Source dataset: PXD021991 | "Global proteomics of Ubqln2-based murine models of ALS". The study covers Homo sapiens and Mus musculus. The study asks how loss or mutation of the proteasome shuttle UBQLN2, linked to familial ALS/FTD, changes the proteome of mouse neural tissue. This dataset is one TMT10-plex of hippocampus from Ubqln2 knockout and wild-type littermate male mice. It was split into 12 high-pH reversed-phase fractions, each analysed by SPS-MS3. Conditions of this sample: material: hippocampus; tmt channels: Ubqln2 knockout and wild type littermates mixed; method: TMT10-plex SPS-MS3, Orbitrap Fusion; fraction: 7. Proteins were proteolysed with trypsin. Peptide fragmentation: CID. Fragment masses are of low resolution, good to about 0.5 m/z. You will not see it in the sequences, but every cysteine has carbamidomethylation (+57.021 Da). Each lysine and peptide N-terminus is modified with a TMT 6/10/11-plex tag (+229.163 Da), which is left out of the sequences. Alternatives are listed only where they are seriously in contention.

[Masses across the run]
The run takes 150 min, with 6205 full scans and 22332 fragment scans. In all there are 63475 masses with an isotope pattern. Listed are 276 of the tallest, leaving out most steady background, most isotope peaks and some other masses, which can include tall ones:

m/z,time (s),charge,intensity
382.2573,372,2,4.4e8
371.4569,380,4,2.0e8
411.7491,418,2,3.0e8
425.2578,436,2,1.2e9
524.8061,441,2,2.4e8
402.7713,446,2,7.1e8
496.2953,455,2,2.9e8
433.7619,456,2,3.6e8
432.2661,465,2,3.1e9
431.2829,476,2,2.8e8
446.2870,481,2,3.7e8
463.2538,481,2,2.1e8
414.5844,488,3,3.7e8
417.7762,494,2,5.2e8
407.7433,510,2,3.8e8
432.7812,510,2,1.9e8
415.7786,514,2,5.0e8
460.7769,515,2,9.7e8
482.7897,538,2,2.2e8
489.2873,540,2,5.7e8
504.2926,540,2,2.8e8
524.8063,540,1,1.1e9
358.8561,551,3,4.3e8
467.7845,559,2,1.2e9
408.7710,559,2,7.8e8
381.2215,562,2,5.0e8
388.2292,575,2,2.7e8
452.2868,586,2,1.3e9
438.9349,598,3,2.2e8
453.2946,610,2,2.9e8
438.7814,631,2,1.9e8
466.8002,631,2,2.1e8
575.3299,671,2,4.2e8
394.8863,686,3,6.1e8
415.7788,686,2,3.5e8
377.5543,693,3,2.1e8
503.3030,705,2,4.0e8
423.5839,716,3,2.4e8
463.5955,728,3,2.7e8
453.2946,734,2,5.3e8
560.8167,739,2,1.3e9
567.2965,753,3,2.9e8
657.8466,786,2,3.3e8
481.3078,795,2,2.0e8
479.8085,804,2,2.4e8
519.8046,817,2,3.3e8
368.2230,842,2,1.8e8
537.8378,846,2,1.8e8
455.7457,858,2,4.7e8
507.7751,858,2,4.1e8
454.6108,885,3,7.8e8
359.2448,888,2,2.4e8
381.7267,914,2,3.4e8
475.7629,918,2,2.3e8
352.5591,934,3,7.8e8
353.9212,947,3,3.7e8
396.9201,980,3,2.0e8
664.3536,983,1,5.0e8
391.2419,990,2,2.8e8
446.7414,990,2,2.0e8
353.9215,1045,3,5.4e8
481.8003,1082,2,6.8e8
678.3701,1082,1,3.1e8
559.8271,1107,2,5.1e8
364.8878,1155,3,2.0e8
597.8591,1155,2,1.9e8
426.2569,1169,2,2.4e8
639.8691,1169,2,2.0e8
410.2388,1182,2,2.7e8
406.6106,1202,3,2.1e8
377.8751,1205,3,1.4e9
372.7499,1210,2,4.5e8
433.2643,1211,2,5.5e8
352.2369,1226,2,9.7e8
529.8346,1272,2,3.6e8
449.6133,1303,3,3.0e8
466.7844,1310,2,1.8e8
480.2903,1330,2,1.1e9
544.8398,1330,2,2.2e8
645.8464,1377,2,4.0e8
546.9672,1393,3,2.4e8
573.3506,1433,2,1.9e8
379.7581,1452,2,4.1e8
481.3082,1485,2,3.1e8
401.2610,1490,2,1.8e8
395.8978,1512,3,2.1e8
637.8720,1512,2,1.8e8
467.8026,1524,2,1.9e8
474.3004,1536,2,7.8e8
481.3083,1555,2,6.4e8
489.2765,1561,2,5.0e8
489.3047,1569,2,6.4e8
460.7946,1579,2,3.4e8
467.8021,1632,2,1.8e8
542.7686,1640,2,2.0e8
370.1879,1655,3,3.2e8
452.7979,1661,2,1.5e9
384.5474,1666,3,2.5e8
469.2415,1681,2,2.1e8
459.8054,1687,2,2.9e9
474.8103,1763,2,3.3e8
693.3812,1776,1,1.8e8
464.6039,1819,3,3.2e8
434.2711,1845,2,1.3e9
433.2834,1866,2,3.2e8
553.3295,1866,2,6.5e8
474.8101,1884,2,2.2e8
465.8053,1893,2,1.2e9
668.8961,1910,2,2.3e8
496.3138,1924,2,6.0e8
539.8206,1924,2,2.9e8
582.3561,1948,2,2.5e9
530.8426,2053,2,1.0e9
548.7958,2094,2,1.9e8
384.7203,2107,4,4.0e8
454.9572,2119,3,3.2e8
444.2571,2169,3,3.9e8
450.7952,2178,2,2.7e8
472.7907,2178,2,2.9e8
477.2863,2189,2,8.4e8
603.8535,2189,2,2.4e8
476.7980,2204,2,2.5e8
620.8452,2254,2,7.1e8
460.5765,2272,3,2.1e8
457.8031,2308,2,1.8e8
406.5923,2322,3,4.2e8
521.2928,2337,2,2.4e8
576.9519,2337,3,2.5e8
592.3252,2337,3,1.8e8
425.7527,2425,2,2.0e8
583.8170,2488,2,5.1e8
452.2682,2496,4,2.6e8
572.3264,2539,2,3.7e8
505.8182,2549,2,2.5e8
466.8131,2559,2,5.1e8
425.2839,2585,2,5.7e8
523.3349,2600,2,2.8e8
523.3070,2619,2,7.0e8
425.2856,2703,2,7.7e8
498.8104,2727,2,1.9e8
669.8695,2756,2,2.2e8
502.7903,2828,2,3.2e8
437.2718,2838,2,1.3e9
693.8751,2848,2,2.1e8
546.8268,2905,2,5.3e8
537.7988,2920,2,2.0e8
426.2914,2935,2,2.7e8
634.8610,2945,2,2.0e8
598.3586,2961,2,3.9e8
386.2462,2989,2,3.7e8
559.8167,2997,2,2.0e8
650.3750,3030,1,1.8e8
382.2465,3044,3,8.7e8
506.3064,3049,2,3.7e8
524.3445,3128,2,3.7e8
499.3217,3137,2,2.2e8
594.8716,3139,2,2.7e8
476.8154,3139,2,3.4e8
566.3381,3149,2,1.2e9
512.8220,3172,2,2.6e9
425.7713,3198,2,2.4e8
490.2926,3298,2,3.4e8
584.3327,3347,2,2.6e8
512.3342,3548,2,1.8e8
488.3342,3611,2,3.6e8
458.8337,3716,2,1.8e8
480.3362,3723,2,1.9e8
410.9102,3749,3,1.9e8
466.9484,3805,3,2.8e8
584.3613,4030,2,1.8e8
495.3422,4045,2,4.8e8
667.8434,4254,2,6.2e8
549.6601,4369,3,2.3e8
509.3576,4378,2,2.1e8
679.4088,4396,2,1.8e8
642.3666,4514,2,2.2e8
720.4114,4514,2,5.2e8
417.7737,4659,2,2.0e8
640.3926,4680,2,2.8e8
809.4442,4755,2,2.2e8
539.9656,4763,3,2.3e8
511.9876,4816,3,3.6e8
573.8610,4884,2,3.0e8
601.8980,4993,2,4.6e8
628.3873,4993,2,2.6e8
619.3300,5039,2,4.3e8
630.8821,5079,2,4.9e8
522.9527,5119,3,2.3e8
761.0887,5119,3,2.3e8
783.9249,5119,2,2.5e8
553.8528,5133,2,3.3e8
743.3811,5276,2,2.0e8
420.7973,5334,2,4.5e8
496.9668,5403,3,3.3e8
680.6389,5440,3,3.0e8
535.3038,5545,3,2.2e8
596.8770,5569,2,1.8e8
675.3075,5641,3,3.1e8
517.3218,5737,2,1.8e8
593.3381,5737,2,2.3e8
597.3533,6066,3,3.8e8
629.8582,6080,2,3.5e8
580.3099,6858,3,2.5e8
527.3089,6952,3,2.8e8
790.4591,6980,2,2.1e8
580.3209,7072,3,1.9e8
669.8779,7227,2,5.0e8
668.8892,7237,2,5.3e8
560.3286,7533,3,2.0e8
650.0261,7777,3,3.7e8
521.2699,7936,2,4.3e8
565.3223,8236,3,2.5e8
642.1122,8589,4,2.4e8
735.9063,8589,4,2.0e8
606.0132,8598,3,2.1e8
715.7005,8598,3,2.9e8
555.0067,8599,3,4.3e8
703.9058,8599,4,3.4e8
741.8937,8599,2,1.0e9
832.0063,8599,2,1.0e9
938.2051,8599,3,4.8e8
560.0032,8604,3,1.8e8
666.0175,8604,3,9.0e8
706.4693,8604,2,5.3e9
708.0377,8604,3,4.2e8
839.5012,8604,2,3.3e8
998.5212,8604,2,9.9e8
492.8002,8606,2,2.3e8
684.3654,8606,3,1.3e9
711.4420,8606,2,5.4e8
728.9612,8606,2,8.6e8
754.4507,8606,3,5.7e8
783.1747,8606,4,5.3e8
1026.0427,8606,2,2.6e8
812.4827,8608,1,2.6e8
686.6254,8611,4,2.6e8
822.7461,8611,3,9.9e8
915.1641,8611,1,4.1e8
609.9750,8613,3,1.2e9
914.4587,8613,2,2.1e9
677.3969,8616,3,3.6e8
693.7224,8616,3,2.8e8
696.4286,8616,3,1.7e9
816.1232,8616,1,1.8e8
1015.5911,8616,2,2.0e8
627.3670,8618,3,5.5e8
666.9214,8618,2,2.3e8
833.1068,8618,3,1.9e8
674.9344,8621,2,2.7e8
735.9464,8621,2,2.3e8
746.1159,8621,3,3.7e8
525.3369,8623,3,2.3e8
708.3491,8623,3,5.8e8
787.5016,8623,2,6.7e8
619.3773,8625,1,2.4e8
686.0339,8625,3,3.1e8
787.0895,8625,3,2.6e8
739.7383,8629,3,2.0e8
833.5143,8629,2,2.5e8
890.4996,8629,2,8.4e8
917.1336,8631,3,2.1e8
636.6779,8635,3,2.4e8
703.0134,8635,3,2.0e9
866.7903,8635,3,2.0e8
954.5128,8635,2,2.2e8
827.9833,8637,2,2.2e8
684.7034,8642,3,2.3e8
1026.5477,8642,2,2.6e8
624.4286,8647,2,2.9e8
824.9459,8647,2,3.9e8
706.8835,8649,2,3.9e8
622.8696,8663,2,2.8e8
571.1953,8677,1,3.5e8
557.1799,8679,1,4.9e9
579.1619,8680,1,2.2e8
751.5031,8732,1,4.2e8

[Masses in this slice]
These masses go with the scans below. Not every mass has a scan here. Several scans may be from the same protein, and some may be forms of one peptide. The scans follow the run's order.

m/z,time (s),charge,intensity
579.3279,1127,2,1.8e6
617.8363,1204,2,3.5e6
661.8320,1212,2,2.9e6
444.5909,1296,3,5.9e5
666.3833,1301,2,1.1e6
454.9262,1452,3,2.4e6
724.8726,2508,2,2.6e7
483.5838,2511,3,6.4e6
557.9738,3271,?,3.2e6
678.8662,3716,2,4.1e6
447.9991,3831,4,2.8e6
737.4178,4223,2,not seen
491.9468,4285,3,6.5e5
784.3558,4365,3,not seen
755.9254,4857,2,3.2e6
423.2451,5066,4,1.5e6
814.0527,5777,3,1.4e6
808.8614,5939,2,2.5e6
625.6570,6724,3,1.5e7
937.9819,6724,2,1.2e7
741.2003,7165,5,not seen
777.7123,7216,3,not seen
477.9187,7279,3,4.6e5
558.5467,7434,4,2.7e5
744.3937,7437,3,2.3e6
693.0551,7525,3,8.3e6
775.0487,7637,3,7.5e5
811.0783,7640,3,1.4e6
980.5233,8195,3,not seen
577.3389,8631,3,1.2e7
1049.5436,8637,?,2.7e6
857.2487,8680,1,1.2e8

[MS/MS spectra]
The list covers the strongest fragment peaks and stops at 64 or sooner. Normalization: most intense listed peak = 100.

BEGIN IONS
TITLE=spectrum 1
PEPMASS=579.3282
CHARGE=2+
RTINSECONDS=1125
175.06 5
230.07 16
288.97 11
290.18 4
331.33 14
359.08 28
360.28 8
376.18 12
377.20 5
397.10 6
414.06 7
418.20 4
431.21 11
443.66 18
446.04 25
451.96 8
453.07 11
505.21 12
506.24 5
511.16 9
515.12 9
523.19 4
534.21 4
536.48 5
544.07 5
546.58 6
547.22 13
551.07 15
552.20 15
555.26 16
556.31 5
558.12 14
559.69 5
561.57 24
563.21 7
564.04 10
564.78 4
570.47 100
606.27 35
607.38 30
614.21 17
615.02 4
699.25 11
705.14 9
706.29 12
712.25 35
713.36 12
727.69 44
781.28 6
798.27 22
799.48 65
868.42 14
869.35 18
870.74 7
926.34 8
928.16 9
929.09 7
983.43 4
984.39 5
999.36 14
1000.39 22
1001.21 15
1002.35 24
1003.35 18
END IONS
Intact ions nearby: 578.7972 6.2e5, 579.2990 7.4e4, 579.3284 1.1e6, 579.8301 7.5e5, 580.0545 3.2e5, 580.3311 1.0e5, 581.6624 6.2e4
Hits:
  ESPAIAQGR [confident]
Source protein: Histidine--tRNA ligase, mitochondrial (Hars2, Q99KK9)
Fragment ions:
175.06	y1
359.08	b1
414.06	y4-NH3
418.20	a2
431.21	y4
446.04	b2
515.12	a3
544.07	y5
570.47	prec-H2O++
614.21	b4
615.02	b4 13C
712.25	y7
713.36	y7 13C
798.27	b6
799.48	y8
926.34	b7
983.43	b8

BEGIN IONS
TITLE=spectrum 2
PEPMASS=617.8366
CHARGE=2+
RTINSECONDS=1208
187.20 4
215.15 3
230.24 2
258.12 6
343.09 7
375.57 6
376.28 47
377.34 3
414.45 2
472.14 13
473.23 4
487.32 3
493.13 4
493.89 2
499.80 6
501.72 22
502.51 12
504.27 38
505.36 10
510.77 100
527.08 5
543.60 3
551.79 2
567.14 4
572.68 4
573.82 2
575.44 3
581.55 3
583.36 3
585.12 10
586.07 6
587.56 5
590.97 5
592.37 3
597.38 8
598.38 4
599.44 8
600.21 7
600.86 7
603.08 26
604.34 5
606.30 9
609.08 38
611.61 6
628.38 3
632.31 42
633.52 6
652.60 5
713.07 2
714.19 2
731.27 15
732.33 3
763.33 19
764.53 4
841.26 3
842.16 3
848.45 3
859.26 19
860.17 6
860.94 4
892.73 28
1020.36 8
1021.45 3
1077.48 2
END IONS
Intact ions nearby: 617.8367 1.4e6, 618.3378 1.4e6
Hits:
  LEMEQSLR [fairly confident]
Source protein: Keratin, type I cytoskeletal 9 (Krt9, Q6RHW0) (or a close relative), a common contaminant
Fragment ions:
343.09	b1
472.14	b2
473.23	b2 13C
585.12	b3-H2O
603.08	b3
609.08	prec-H2O++
632.31	y5
714.19	b4-H2O
763.33	y6

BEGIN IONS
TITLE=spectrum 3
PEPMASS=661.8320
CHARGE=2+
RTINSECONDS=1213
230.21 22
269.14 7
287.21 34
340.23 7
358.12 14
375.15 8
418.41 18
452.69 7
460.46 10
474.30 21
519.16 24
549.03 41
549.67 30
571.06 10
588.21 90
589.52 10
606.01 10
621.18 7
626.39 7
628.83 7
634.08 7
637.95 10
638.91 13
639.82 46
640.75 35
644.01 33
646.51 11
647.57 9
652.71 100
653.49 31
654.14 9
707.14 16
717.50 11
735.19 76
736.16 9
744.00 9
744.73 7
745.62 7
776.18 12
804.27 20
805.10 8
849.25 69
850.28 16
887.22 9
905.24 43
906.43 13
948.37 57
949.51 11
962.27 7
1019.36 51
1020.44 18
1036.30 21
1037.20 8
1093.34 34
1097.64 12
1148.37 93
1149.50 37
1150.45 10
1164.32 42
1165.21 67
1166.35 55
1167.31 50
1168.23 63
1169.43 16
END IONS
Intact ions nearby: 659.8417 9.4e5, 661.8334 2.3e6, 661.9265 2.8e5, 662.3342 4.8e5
Hits:
  GMTSENVAER [confident]
Source protein: 3-ketoacyl-CoA thiolase A, peroxisomal (Acaa1a, Q921H8)
Fragment ions:
287.21	b1
358.12	y3-NH3
375.15	y3
519.16	b3
571.06	y5-NH3
588.21	y5
652.71	prec-H2O++
735.19	b5
736.16	b5 13C
804.27	y7
805.10	y7 13C
849.25	b6
850.28	b6 13C
887.22	y8-H2O
905.24	y8
906.43	y8 13C
948.37	b7
949.51	b7 13C
1019.36	b8
1020.44	b8 13C
1036.30	y9
1037.20	y9 13C
1148.37	b9
1149.50	b9 13C

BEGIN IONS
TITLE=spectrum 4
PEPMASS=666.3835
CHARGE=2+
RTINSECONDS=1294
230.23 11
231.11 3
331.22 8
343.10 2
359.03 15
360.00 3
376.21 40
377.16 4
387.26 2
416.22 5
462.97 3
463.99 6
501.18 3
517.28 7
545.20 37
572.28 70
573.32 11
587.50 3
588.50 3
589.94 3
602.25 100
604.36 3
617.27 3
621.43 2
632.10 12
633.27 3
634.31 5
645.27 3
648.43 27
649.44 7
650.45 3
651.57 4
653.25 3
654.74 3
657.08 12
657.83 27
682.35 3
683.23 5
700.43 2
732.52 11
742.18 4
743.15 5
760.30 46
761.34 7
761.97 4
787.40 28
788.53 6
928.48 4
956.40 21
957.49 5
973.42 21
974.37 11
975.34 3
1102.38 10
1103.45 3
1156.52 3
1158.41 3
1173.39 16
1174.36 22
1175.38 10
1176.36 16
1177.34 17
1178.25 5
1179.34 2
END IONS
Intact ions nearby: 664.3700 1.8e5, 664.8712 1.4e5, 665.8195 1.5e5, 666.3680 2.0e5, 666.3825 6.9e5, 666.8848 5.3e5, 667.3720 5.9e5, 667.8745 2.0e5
Hits:
  EGESQPVK [confident]
Source protein: Clathrin heavy chain 1 (Cltc, Q68FD5)
Fragment ions:
331.22	a1
359.03	b1
360.00	b1 13C
376.21	y1
377.16	y1 13C
416.22	b2
517.28	a3
545.20	b3
572.28	y3
573.32	y3 13C
632.10	b4
633.27	b4 13C
657.08	prec-H2O++
682.35	y4-H2O
700.43	y4
742.18	b5-H2O
760.30	b5
761.34	b5 13C
787.40	y5
788.53	y5 13C
956.40	b7
957.49	b7 13C
973.42	y7
974.37	y7 13C

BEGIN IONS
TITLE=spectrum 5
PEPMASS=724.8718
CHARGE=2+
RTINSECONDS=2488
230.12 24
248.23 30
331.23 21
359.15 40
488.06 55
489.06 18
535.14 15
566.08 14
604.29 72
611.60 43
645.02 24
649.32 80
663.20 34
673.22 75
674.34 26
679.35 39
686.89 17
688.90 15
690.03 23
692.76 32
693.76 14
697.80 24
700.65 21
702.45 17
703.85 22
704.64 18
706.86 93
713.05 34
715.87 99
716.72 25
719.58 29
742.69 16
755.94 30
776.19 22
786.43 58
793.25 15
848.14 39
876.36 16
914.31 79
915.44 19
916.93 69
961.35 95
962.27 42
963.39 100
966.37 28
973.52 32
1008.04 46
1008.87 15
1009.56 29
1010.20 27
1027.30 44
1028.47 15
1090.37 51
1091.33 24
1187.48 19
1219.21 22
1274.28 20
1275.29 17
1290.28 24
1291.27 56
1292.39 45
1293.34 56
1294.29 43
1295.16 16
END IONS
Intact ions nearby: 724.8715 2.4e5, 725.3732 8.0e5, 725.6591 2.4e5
Hits:
  EEGQLQLCSR [confident]
Source protein: Glutamate receptor ionotropic, NMDA 1 (Grin1, P35438)
Fragment ions:
331.23	a1
359.15	b1
488.06	b2
489.06	b2 13C
535.14	y4
663.20	y5
673.22	b4
674.34	b4 13C
715.87	prec-H2O++
776.19	y6
786.43	b5
914.31	b6
915.44	b6 13C
961.35	y8
962.27	y8 13C
1027.30	b7
1028.47	b7 13C
1090.37	y9
1091.33	y9 13C
1187.48	b8

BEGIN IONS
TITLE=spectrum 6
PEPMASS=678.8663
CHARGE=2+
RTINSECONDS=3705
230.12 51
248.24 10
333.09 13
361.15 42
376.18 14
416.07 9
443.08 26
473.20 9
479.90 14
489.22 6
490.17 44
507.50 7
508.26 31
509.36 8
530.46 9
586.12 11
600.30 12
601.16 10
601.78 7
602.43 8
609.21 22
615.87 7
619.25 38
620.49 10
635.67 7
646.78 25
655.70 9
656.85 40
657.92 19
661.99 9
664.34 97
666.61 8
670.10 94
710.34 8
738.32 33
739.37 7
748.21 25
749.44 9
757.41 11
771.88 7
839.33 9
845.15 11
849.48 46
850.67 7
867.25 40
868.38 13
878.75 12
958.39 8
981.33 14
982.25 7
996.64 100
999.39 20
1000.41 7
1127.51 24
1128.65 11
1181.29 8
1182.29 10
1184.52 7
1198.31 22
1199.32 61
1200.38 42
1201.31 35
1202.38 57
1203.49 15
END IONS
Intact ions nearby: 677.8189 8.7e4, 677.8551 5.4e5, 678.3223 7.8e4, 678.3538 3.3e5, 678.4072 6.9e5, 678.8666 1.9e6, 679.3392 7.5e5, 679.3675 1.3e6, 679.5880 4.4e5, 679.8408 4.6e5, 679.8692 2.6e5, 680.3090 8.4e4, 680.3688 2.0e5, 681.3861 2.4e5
Hits:
  MFTEENK [confident]
Source protein: Geranylgeranyl pyrophosphate synthase (Ggps1, Q9WTN0)
Fragment ions:
333.09	a1
361.15	b1
376.18	y1
473.20	y2-NH3
490.17	y2
508.26	b2
509.36	b2 13C
609.21	b3
619.25	y3
670.10	prec-H2O++
710.34	a4
738.32	b4
739.37	b4 13C
748.21	y4
839.33	a5
849.48	y5
850.67	y5 13C
867.25	b5
868.38	b5 13C
981.33	b6
982.25	b6 13C
996.64	y6

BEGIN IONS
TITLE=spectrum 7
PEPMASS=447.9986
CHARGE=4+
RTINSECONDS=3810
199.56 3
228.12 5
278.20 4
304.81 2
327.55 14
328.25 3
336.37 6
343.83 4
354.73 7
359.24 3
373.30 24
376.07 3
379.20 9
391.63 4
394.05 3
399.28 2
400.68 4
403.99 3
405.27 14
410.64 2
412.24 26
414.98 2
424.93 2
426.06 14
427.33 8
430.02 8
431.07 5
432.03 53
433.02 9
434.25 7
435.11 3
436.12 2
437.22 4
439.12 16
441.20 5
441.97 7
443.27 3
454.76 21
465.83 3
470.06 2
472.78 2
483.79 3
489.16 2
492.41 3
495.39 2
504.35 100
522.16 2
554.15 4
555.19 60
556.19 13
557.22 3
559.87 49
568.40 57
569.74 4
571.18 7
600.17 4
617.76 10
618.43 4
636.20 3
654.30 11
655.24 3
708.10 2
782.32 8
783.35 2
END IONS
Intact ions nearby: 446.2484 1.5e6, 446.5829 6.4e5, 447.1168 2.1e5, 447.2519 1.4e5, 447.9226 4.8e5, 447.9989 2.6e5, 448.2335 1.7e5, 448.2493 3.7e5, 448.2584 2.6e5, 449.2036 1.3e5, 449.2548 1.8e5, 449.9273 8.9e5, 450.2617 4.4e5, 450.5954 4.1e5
Hits:
  PVEVQVVTHHMQR [confident]
Source protein: Actin-related protein 3B (Actr3b, Q641P0)
Fragment ions:
373.30	y9-H2O+++
379.20	y9+++
405.27	y6++
412.24	y10+++
426.06	b2
432.03	b6-H2O++
454.76	y7++
504.35	y8++
555.19	b3
556.19	b3 13C
568.40	y9++
571.18	y4
617.76	y10++
654.30	b4
655.24	b4 13C
782.32	b5
783.35	b5 13C

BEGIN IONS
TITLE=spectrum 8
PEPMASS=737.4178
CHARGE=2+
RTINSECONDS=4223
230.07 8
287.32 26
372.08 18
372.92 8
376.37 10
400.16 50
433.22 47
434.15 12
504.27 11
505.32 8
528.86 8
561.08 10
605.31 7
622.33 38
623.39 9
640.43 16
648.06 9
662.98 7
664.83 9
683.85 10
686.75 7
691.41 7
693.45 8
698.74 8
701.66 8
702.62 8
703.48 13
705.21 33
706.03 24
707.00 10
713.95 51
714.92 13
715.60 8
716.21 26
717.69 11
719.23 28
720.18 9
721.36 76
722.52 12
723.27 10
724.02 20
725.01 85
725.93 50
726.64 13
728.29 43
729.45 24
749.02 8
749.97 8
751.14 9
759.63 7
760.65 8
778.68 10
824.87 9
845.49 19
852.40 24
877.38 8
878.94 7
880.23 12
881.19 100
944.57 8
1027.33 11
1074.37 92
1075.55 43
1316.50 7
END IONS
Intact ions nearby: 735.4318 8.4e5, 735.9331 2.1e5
Hits:
  GIPPEEPGVPPR [fairly confident]
Source protein: Protein PRRC2A (Prrc2a, Q7TSC1)
Fragment ions:
287.32	b1
372.08	a2
376.37	y7++
400.16	b2
605.31	y6-NH3
622.33	y6
623.39	y6 13C
705.21	b5-H2O
723.27	b5
728.29	prec-H2O++
751.14	y7
852.40	b6
880.23	y8
1074.37	y10
1075.55	y10 13C

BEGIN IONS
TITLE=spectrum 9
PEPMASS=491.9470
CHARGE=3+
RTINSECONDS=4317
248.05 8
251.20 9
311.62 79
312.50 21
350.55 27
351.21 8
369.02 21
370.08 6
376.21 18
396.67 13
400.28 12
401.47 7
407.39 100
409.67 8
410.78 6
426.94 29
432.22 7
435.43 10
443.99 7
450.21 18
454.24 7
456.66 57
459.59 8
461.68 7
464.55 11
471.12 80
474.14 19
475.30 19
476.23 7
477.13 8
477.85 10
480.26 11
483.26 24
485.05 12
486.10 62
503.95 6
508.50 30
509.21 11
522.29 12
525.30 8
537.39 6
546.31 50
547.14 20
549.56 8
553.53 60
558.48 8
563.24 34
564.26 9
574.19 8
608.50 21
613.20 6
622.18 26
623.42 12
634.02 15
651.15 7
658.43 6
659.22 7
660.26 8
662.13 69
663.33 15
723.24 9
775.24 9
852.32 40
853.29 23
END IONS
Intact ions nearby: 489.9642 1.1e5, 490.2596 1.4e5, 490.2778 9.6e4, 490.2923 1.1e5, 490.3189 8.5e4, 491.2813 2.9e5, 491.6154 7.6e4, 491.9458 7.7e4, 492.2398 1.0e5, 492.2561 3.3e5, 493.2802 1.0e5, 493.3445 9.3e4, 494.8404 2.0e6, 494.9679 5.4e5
The same neutral mass as scan 8, at another charge, but 2 min later. Recurring here: scan 8's b2, b5, b6, y6 and y7++.
Hits:
  GIPPEEPGVPPR [fairly confident]
Source protein: Protein PRRC2A (Prrc2a, Q7TSC1)
Fragment ions:
311.62	y6++
369.02	y3
370.08	y3 13C
376.21	y7++
400.28	b2
426.94	b6++
450.21	y4-H2O
486.10	prec-H2O+++
525.30	y5
553.53	b9++
622.18	y6
723.24	b5
852.32	b6
853.29	b6 13C

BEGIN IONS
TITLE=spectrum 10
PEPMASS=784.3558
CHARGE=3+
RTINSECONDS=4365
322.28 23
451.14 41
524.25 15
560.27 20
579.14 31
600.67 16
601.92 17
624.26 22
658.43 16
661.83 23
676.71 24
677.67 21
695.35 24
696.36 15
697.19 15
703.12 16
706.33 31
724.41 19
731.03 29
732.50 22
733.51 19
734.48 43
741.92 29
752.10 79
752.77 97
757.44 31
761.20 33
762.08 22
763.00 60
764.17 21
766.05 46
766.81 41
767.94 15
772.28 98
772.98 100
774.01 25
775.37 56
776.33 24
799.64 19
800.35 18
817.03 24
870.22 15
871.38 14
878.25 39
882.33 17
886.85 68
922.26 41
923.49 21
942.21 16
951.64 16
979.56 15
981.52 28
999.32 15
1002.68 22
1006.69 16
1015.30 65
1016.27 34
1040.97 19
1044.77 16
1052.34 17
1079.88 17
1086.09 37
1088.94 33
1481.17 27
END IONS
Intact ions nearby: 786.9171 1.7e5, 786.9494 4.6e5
Hits:
  EM[+15.9949]VEGMGGTQSEQYQEFR [tentative]
  EMVEGM[+15.9949]GGTQSEQYQEFR [tentative]
Too few site-determining ions to place the modification firmly.
Source protein: Phosphatidylinositol 3-kinase catalytic subunit type 3 (Pik3c3, Q6PF93)
Fragment ions (best match):
322.28	y2
451.14	y3
560.27	b9-H2O++
579.14	y4
624.26	b10-H2O++
658.43	y10++
676.71	b11++
800.35	y14-H2O++
870.22	y6
886.85	b14++
922.26	b6
999.32	y7
1015.30	b16++
1079.88	b17-H2O++
1086.09	y8
1088.94	b17++

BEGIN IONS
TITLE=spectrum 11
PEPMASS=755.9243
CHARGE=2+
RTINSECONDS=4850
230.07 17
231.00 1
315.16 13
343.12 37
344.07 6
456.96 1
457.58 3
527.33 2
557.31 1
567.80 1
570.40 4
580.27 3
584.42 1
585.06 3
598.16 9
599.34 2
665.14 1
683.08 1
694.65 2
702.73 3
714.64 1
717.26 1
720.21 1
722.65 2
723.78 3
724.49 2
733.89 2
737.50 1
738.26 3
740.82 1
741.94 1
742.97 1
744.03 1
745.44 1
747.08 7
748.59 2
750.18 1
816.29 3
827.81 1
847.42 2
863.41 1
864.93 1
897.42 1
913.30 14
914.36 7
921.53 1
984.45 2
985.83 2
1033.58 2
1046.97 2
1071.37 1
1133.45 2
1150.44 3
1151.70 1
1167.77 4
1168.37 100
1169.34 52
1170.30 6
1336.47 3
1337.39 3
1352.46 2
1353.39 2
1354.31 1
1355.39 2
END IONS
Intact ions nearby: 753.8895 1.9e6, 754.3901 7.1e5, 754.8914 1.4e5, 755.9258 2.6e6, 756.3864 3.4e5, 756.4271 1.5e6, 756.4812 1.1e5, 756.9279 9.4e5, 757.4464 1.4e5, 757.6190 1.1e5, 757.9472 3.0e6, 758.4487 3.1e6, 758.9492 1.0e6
Hits:
  IPSAPPAGLSSER [confident]
Source protein: Guanine nucleotide exchange protein SMCR8 (Smcr8, Q3UMB5)
Fragment ions:
315.16	a1
343.12	b1
457.58	y9++
580.27	b4-H2O
598.16	b4
599.34	b4 13C
816.29	y8
913.30	y9
914.36	y9 13C
1150.44	y12-H2O
1168.37	y12
1169.34	y12 13C
1336.47	b12
1337.39	b12 13C

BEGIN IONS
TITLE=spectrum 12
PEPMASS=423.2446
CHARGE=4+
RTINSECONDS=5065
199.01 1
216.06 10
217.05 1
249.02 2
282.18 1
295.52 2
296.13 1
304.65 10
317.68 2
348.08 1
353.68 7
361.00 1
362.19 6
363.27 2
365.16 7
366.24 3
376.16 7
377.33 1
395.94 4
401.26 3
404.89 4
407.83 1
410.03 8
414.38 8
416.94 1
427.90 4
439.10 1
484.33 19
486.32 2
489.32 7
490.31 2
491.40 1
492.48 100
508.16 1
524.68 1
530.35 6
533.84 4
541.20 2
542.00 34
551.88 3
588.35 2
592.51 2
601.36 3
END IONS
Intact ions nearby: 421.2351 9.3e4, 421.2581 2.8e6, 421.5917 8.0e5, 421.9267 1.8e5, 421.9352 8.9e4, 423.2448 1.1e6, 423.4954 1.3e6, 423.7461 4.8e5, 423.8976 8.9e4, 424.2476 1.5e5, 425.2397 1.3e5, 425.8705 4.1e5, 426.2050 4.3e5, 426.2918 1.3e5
Hits:
  TNYDIEHVIK [confident]
Source protein: Annexin A6 (Anxa6, P14824)
Fragment ions:
304.65	b3++
376.16	y1
377.33	y1 13C
427.90	y5++
484.33	y6++
489.32	y2
490.31	y2 13C
542.00	y7++
551.88	b7++
588.35	y3
601.36	b8++

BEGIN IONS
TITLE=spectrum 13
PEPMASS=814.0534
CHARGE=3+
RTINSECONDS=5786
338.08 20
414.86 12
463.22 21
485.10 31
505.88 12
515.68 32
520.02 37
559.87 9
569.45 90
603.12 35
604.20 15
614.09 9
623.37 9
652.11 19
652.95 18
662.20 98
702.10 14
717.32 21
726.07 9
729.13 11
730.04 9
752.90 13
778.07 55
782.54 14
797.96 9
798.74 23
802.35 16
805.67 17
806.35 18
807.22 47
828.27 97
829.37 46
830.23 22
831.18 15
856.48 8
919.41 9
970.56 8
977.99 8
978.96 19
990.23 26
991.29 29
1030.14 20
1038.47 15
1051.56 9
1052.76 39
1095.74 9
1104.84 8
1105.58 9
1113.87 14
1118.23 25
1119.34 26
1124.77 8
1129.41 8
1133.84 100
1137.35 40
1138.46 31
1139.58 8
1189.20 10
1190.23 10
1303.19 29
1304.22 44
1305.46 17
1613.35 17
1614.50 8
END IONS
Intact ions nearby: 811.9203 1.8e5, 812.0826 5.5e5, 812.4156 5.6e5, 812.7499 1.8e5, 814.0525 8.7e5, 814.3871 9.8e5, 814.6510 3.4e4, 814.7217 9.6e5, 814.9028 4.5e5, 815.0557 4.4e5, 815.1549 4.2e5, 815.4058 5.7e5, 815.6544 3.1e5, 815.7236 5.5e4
Hits:
  DSGNPQPLVNAQCTDEFYR [confident]
Source protein: Transient receptor potential cation channel subfamily V member 2 (Trpv2, Q9WTR1)
Fragment ions:
338.08	y2
463.22	b7++
485.10	y3
569.45	b9++
603.12	b4
604.20	b4 13C
614.09	y4
652.11	y10++
662.20	b11++
702.10	y11++
726.07	b12++
729.13	y5
797.96	y13-H2O++
805.67	b13++
807.22	y13++
828.27	b6
829.37	b6 13C
830.23	y6
831.18	y6 13C
856.48	b14++
919.41	y15++
990.23	y7
1038.47	b8
1118.23	y8
1133.84	b18++
1137.35	b9
1138.46	b9 13C
1189.20	y9

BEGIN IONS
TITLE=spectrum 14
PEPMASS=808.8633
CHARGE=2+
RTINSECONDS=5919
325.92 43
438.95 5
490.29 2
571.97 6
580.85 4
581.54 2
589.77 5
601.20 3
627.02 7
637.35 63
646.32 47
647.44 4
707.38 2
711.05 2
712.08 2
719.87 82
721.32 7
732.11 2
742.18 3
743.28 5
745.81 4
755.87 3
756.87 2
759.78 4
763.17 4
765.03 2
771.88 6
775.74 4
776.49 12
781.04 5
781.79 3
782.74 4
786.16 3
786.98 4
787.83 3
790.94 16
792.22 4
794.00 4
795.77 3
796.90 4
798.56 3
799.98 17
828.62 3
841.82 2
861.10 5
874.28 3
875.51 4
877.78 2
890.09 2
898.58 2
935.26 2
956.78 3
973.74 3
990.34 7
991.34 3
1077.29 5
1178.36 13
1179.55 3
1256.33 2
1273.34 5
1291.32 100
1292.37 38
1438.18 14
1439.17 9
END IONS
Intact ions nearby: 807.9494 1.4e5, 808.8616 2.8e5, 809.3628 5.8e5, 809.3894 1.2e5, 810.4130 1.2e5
Hits:
  MEGNAEESTLFC [confident]
Source protein: Clathrin heavy chain 1 (Cltc, Q68FD5)
Fragment ions:
325.92	y2
438.95	y3
627.02	y5
732.11	b5
799.98	prec-H2O++
861.10	b6
990.34	b7
991.34	b7 13C
1077.29	b8
1178.36	b9
1179.55	b9 13C
1256.33	y11
1273.34	b10-H2O
1291.32	b10
1292.37	b10 13C
1438.18	b11
1439.17	b11 13C

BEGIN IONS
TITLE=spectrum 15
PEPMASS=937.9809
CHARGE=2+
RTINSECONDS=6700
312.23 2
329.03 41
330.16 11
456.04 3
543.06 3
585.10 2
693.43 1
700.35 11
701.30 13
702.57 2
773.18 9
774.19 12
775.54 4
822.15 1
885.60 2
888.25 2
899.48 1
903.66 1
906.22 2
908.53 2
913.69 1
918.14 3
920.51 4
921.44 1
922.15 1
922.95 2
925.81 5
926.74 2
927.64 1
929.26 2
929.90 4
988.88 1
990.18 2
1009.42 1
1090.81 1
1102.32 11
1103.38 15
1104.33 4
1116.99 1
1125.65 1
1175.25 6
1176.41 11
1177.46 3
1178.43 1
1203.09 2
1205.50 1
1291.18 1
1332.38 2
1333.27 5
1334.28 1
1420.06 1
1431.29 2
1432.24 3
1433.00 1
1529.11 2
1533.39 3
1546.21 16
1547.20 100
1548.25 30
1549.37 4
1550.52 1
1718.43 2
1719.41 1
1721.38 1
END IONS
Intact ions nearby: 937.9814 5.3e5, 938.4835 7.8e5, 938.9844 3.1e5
Hits:
  LLEDSSLDTEVDPGR [confident]
Source protein: RasGAP-activating-like protein 1 (Rasal1, Q9Z268)
Fragment ions:
329.03	y3
456.04	b2
543.06	y5
585.10	b3
700.35	b4
701.30	y13-H2O++
773.18	y7
888.25	y8
1102.32	b8
1175.25	y11

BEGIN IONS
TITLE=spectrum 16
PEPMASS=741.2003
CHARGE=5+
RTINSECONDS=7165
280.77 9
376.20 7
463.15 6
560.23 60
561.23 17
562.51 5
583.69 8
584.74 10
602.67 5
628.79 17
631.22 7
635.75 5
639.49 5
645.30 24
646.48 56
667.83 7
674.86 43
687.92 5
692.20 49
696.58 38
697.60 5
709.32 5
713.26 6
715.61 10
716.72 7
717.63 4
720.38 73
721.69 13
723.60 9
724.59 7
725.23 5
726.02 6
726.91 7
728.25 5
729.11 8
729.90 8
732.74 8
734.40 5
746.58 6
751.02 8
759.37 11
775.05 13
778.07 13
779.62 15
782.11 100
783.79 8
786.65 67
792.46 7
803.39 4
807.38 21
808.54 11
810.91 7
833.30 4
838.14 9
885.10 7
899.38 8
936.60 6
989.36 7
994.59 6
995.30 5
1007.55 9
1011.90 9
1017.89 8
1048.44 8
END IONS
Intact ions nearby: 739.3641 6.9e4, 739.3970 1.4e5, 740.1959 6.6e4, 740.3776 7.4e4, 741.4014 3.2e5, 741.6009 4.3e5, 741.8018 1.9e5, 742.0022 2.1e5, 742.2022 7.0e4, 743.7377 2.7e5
Hits:
  VTRPQELDLTTHQGQPITEHAISLSCPSK [confident]
Source protein: a variant or close relative of Ras association (RalGDS/AF-6) and pleckstrin homology domains 1 (Raph1, F2Z3U3)
Fragment ions:
280.77	y3++
376.20	y1
463.15	y2
560.23	y3
561.23	y3 13C
692.20	b10++
715.61	b17+++
720.38	y4
807.38	y5
808.54	y5 13C
838.14	b20+++
885.10	y14++
1007.55	y7

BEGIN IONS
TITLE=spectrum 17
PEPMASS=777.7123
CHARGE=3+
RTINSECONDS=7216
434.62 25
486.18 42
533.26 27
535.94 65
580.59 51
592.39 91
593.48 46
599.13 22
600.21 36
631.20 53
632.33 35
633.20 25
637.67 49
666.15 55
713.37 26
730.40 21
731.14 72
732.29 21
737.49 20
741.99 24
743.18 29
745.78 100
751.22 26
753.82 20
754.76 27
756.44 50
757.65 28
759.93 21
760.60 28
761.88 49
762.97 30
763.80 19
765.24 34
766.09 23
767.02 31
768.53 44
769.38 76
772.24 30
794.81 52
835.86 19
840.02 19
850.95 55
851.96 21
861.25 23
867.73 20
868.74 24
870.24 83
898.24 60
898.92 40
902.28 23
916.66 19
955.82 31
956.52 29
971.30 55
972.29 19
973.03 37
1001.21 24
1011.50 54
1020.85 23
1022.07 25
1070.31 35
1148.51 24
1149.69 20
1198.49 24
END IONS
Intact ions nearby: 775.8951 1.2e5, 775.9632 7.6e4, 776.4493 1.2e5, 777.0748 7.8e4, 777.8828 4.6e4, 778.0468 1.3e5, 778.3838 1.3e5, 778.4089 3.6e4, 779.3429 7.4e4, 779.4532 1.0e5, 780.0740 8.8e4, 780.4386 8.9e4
Hits:
  ADSEVHWEFEQIQDNVR [confident]
Source protein: Solute carrier family 2, facilitated glucose transporter member 6 (Slc2a6, Q3UDF0)
Fragment ions:
434.62	b6++
592.39	b8++
631.20	y5
666.15	b9++
713.37	b5-H2O
730.40	b10++
731.14	b5
794.81	b11++
1148.51	y9
1149.69	y9 13C

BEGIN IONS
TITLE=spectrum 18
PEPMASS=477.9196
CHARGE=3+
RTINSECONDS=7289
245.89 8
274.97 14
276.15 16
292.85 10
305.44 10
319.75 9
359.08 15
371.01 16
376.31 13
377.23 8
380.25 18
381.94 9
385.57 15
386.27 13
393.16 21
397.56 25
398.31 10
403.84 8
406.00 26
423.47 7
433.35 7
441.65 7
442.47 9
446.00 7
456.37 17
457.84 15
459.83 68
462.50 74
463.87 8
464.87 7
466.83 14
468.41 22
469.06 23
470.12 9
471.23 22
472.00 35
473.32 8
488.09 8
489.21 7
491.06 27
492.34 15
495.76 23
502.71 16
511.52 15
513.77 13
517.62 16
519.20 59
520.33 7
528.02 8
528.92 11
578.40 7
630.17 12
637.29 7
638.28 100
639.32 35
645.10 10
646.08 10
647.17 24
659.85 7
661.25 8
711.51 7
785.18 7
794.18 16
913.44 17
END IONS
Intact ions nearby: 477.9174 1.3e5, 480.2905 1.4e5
Hits:
  CTFFQILHH [confident]
Source protein: Syntaxin-binding protein 6 (Stxbp6, Q8R3T5)
Fragment ions:
274.97	y2-H2O
292.85	y2
393.16	b4++
397.56	y6++
406.00	y3
471.23	y7++
472.00	prec-H2O+++
491.06	b2
513.77	b6++
519.20	y4
520.33	y4 13C
638.28	b3
639.32	b3 13C
647.17	y5
785.18	b4
794.18	y6
913.44	b5

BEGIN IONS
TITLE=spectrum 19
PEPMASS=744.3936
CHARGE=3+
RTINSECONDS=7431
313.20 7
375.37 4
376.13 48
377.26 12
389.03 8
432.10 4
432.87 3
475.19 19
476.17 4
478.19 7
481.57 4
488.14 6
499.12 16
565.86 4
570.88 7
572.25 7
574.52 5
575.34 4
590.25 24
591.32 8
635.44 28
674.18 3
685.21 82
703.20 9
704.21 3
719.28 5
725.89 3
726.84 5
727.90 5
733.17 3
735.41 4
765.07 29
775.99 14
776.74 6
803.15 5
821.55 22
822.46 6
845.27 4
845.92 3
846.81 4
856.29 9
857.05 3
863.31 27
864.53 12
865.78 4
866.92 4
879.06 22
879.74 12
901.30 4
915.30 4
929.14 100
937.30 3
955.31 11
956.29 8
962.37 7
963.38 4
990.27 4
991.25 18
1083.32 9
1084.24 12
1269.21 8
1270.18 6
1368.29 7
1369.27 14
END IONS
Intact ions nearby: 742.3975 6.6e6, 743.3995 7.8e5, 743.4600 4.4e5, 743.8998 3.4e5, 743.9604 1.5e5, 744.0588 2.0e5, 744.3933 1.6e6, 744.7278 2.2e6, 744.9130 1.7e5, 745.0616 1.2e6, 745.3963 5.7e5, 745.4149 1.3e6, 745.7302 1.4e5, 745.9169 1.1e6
Hits:
  VDPDAEVQGEVCLDVK [confident]
Source protein: RasGAP-activating-like protein 1 (Rasal1, Q9Z268)
Fragment ions:
376.13	y1
377.26	y1 13C
432.10	y5++
475.19	y2
476.17	y2 13C
570.88	b9++
572.25	y3-H2O
590.25	y3
591.32	y3 13C
635.44	b10++
685.21	b11++
703.20	y4
704.21	y4 13C
765.07	b12++
821.55	b13++
845.27	y5-H2O
845.92	y13++
856.29	b6
863.31	y5
879.06	b14++
937.30	b7-H2O
955.31	b7
956.29	b7 13C
962.37	y6
963.38	y6 13C
1083.32	b8

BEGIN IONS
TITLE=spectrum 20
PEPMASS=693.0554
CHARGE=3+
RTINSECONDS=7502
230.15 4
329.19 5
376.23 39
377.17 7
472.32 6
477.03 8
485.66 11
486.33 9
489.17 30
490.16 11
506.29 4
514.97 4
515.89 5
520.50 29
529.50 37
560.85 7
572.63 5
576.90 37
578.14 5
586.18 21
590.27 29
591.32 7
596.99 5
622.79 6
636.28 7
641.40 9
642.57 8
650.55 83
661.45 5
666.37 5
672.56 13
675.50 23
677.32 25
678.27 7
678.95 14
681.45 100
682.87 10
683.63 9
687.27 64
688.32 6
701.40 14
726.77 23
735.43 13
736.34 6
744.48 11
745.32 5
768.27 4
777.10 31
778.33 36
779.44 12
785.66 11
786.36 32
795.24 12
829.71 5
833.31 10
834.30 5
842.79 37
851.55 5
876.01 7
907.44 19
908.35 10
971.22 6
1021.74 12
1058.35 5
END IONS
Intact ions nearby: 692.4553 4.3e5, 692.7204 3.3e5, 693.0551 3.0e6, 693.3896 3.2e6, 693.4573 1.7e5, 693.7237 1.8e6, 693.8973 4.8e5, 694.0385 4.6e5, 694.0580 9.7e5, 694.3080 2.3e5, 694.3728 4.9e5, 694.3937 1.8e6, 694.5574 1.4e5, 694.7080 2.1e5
Hits:
  VFWGNHSLETSTIK [confident]
Source protein: RasGAP-activating-like protein 1 (Rasal1, Q9Z268)
Fragment ions:
329.19	b1
376.23	y1
377.17	y1 13C
485.66	b6++
489.17	y2
490.16	y2 13C
529.50	b7++
576.90	b8-H2O++
586.18	b8++
590.27	y3
591.32	y3 13C
622.79	y9++
641.40	b9-H2O++
650.55	b9++
677.32	y4
678.27	y4 13C
687.27	prec-H2O+++
735.43	b11-H2O++
744.48	b11++
778.33	y5
779.44	y5 13C
795.24	b12++
833.31	b5
834.30	b5 13C
842.79	b13-H2O++ or b13-NH3++
851.55	b13++
907.44	y6
908.35	y6 13C

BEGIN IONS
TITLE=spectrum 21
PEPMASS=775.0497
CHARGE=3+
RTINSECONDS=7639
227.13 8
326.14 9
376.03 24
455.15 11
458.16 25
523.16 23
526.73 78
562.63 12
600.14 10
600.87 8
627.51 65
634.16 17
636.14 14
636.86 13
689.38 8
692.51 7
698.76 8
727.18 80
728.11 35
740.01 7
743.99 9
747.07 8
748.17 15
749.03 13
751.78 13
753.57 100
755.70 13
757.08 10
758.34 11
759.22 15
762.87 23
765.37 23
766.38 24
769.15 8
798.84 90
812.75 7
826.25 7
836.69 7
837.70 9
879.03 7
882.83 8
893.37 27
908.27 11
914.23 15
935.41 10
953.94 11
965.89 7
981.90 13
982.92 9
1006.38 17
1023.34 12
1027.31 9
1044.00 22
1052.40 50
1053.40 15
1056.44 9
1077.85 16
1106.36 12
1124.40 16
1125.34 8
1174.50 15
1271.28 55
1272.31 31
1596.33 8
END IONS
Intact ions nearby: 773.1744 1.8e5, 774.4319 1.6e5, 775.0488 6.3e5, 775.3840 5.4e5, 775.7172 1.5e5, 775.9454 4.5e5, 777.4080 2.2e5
Hits:
  TEGLDYDTFPEVPATPGER [fairly confident]
Source protein: Solute carrier family 2, facilitated glucose transporter member 6 (Slc2a6, Q3UDF0)
Fragment ions:
458.16	y4
526.73	y10++
562.63	b8++
600.14	y11++
627.51	b9-H2O++
636.14	b9++
727.18	y7
728.11	y7 13C
769.15	prec-H2O+++
798.84	b12++
826.25	y8
882.83	b14++
908.27	b6
981.90	b16++
1023.34	b7
1052.40	y10
1053.40	y10 13C
1106.36	b8-H2O
1124.40	b8
1125.34	b8 13C

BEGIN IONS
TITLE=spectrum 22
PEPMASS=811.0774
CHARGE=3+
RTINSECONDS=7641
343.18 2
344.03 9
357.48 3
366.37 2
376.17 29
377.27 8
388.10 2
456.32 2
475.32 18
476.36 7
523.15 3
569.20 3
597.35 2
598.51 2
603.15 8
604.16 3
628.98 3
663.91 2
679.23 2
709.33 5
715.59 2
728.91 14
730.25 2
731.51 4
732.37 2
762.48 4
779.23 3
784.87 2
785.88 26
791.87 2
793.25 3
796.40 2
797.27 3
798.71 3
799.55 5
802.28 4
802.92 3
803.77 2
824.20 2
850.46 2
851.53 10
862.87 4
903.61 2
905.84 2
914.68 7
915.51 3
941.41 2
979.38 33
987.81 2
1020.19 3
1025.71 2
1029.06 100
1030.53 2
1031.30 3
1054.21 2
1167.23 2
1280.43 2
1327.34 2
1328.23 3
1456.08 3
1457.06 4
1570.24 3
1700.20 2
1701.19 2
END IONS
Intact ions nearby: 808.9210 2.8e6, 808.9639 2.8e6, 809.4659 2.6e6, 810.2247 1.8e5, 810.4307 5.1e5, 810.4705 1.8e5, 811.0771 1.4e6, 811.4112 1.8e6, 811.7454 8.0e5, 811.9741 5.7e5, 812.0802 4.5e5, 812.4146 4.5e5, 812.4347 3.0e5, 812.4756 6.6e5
Hits:
  NPGVGN[+0.9840]GDDEAAELMQQVK [fairly confident]
Source protein: Microtubule-associated protein RP/EB family member 1 (Mapre1, Q61166)
Fragment ions:
344.03	b1
376.17	y1
377.27	y1 13C
475.32	y2
476.36	y2 13C
597.35	b4
628.98	b11++
728.91	b13++
731.51	y4
732.37	y4 13C
941.41	b8
979.38	b17++

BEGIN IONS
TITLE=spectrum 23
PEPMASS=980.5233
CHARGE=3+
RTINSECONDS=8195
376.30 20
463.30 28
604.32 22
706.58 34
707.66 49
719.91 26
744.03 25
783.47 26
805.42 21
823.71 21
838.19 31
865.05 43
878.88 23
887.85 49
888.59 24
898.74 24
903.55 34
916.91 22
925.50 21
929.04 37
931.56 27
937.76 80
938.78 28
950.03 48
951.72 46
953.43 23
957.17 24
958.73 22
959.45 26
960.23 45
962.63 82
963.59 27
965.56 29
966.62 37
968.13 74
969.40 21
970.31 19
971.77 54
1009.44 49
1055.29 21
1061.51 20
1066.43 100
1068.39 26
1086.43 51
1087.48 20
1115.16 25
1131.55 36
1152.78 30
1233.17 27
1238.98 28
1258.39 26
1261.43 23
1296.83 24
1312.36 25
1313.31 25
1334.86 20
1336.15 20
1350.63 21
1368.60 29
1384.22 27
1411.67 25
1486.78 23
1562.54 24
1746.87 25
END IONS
Hits:
  HHVIQELPLDNTFVGGCDTLSK isolated at M+1 [confident]
Source protein: Protocadherin-9 (PCDH9, Q9HC56, Homo sapiens)
Fragment ions:
376.30	y1
463.30	y2
706.58	b10++
707.66	y11++
887.85	b13++
965.56	b15++
1009.44	y7
1066.43	y8
1086.43	b7
1087.48	b7 13C
1131.55	b18++
1238.98	b20++
1296.83	b9
1312.36	y10
1313.31	y10 13C
1411.67	b10

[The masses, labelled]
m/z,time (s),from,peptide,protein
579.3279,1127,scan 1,ESPAIAQGR,Hars2
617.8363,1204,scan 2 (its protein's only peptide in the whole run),LEMEQSLR,"Krt9 (or a close relative), a contaminant (rests on one peptide)"
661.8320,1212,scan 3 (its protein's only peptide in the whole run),GMTSENVAER,Acaa1a (rests on one peptide)
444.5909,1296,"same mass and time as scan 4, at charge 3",EGESQPVK,Cltc
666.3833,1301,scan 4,EGESQPVK,Cltc
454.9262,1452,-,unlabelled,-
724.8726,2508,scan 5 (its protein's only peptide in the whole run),EEGQLQLCSR,Grin1 (rests on one peptide)
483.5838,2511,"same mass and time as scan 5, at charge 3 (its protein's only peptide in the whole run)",EEGQLQLCSR,Grin1 (rests on one peptide)
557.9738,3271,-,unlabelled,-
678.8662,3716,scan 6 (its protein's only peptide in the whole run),MFTEENK,Ggps1 (rests on one peptide)
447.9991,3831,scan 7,PVEVQVVTHHMQR,Actr3b
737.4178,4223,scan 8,GIPPEEPGVPPR,Prrc2a
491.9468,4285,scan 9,GIPPEEPGVPPR,Prrc2a
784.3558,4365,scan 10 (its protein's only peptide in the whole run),EM[+15.9949]VEGMGGTQSEQYQEFR (site uncertain),Pik3c3 (rests on one peptide)
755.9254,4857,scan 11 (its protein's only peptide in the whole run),IPSAPPAGLSSER,Smcr8 (rests on one peptide)
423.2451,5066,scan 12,TNYDIEHVIK,Anxa6
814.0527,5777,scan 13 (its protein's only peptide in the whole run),DSGNPQPLVNAQCTDEFYR,Trpv2 (rests on one peptide)
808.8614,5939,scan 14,MEGNAEESTLFC,Cltc
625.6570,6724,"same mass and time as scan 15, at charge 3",LLEDSSLDTEVDPGR,Rasal1
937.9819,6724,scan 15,LLEDSSLDTEVDPGR,Rasal1
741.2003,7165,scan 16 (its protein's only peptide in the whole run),VTRPQELDLTTHQGQPITEHAISLSCPSK,a variant or close relative of Raph1 (rests on one peptide)
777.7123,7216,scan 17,ADSEVHWEFEQIQDNVR,Slc2a6
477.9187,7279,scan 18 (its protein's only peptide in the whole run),CTFFQILHH,Stxbp6 (rests on one peptide)
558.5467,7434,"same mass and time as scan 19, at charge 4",VDPDAEVQGEVCLDVK,Rasal1
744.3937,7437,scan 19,VDPDAEVQGEVCLDVK,Rasal1
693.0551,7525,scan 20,VFWGNHSLETSTIK,Rasal1
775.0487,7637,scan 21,TEGLDYDTFPEVPATPGER,Slc2a6
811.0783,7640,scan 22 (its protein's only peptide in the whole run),NPGVGN[+0.9840]GDDEAAELMQQVK,Mapre1 (rests on one peptide)
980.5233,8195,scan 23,HHVIQELPLDNTFVGGCDTLSK isolated at M+1,PCDH9
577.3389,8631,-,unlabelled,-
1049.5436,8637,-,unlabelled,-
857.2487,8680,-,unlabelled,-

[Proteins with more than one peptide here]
- Scans 4 and 14: 2 peptides of Clathrin heavy chain 1 (Cltc, Q68FD5). These scans cover residues 133-140 and 206-217 of its 1675 residues.
- Scans 15, 19 and 20: 3 peptides of RasGAP-activating-like protein 1 (Rasal1, Q9Z268). These scans cover residues 110-125, 160-173 and 744-758 of its 799 residues.
- Scans 17 and 21: 2 peptides of Solute carrier family 2, facilitated glucose transporter member 6 (Slc2a6, Q3UDF0). These scans cover residues 8-26 and 238-254 of its 497 residues.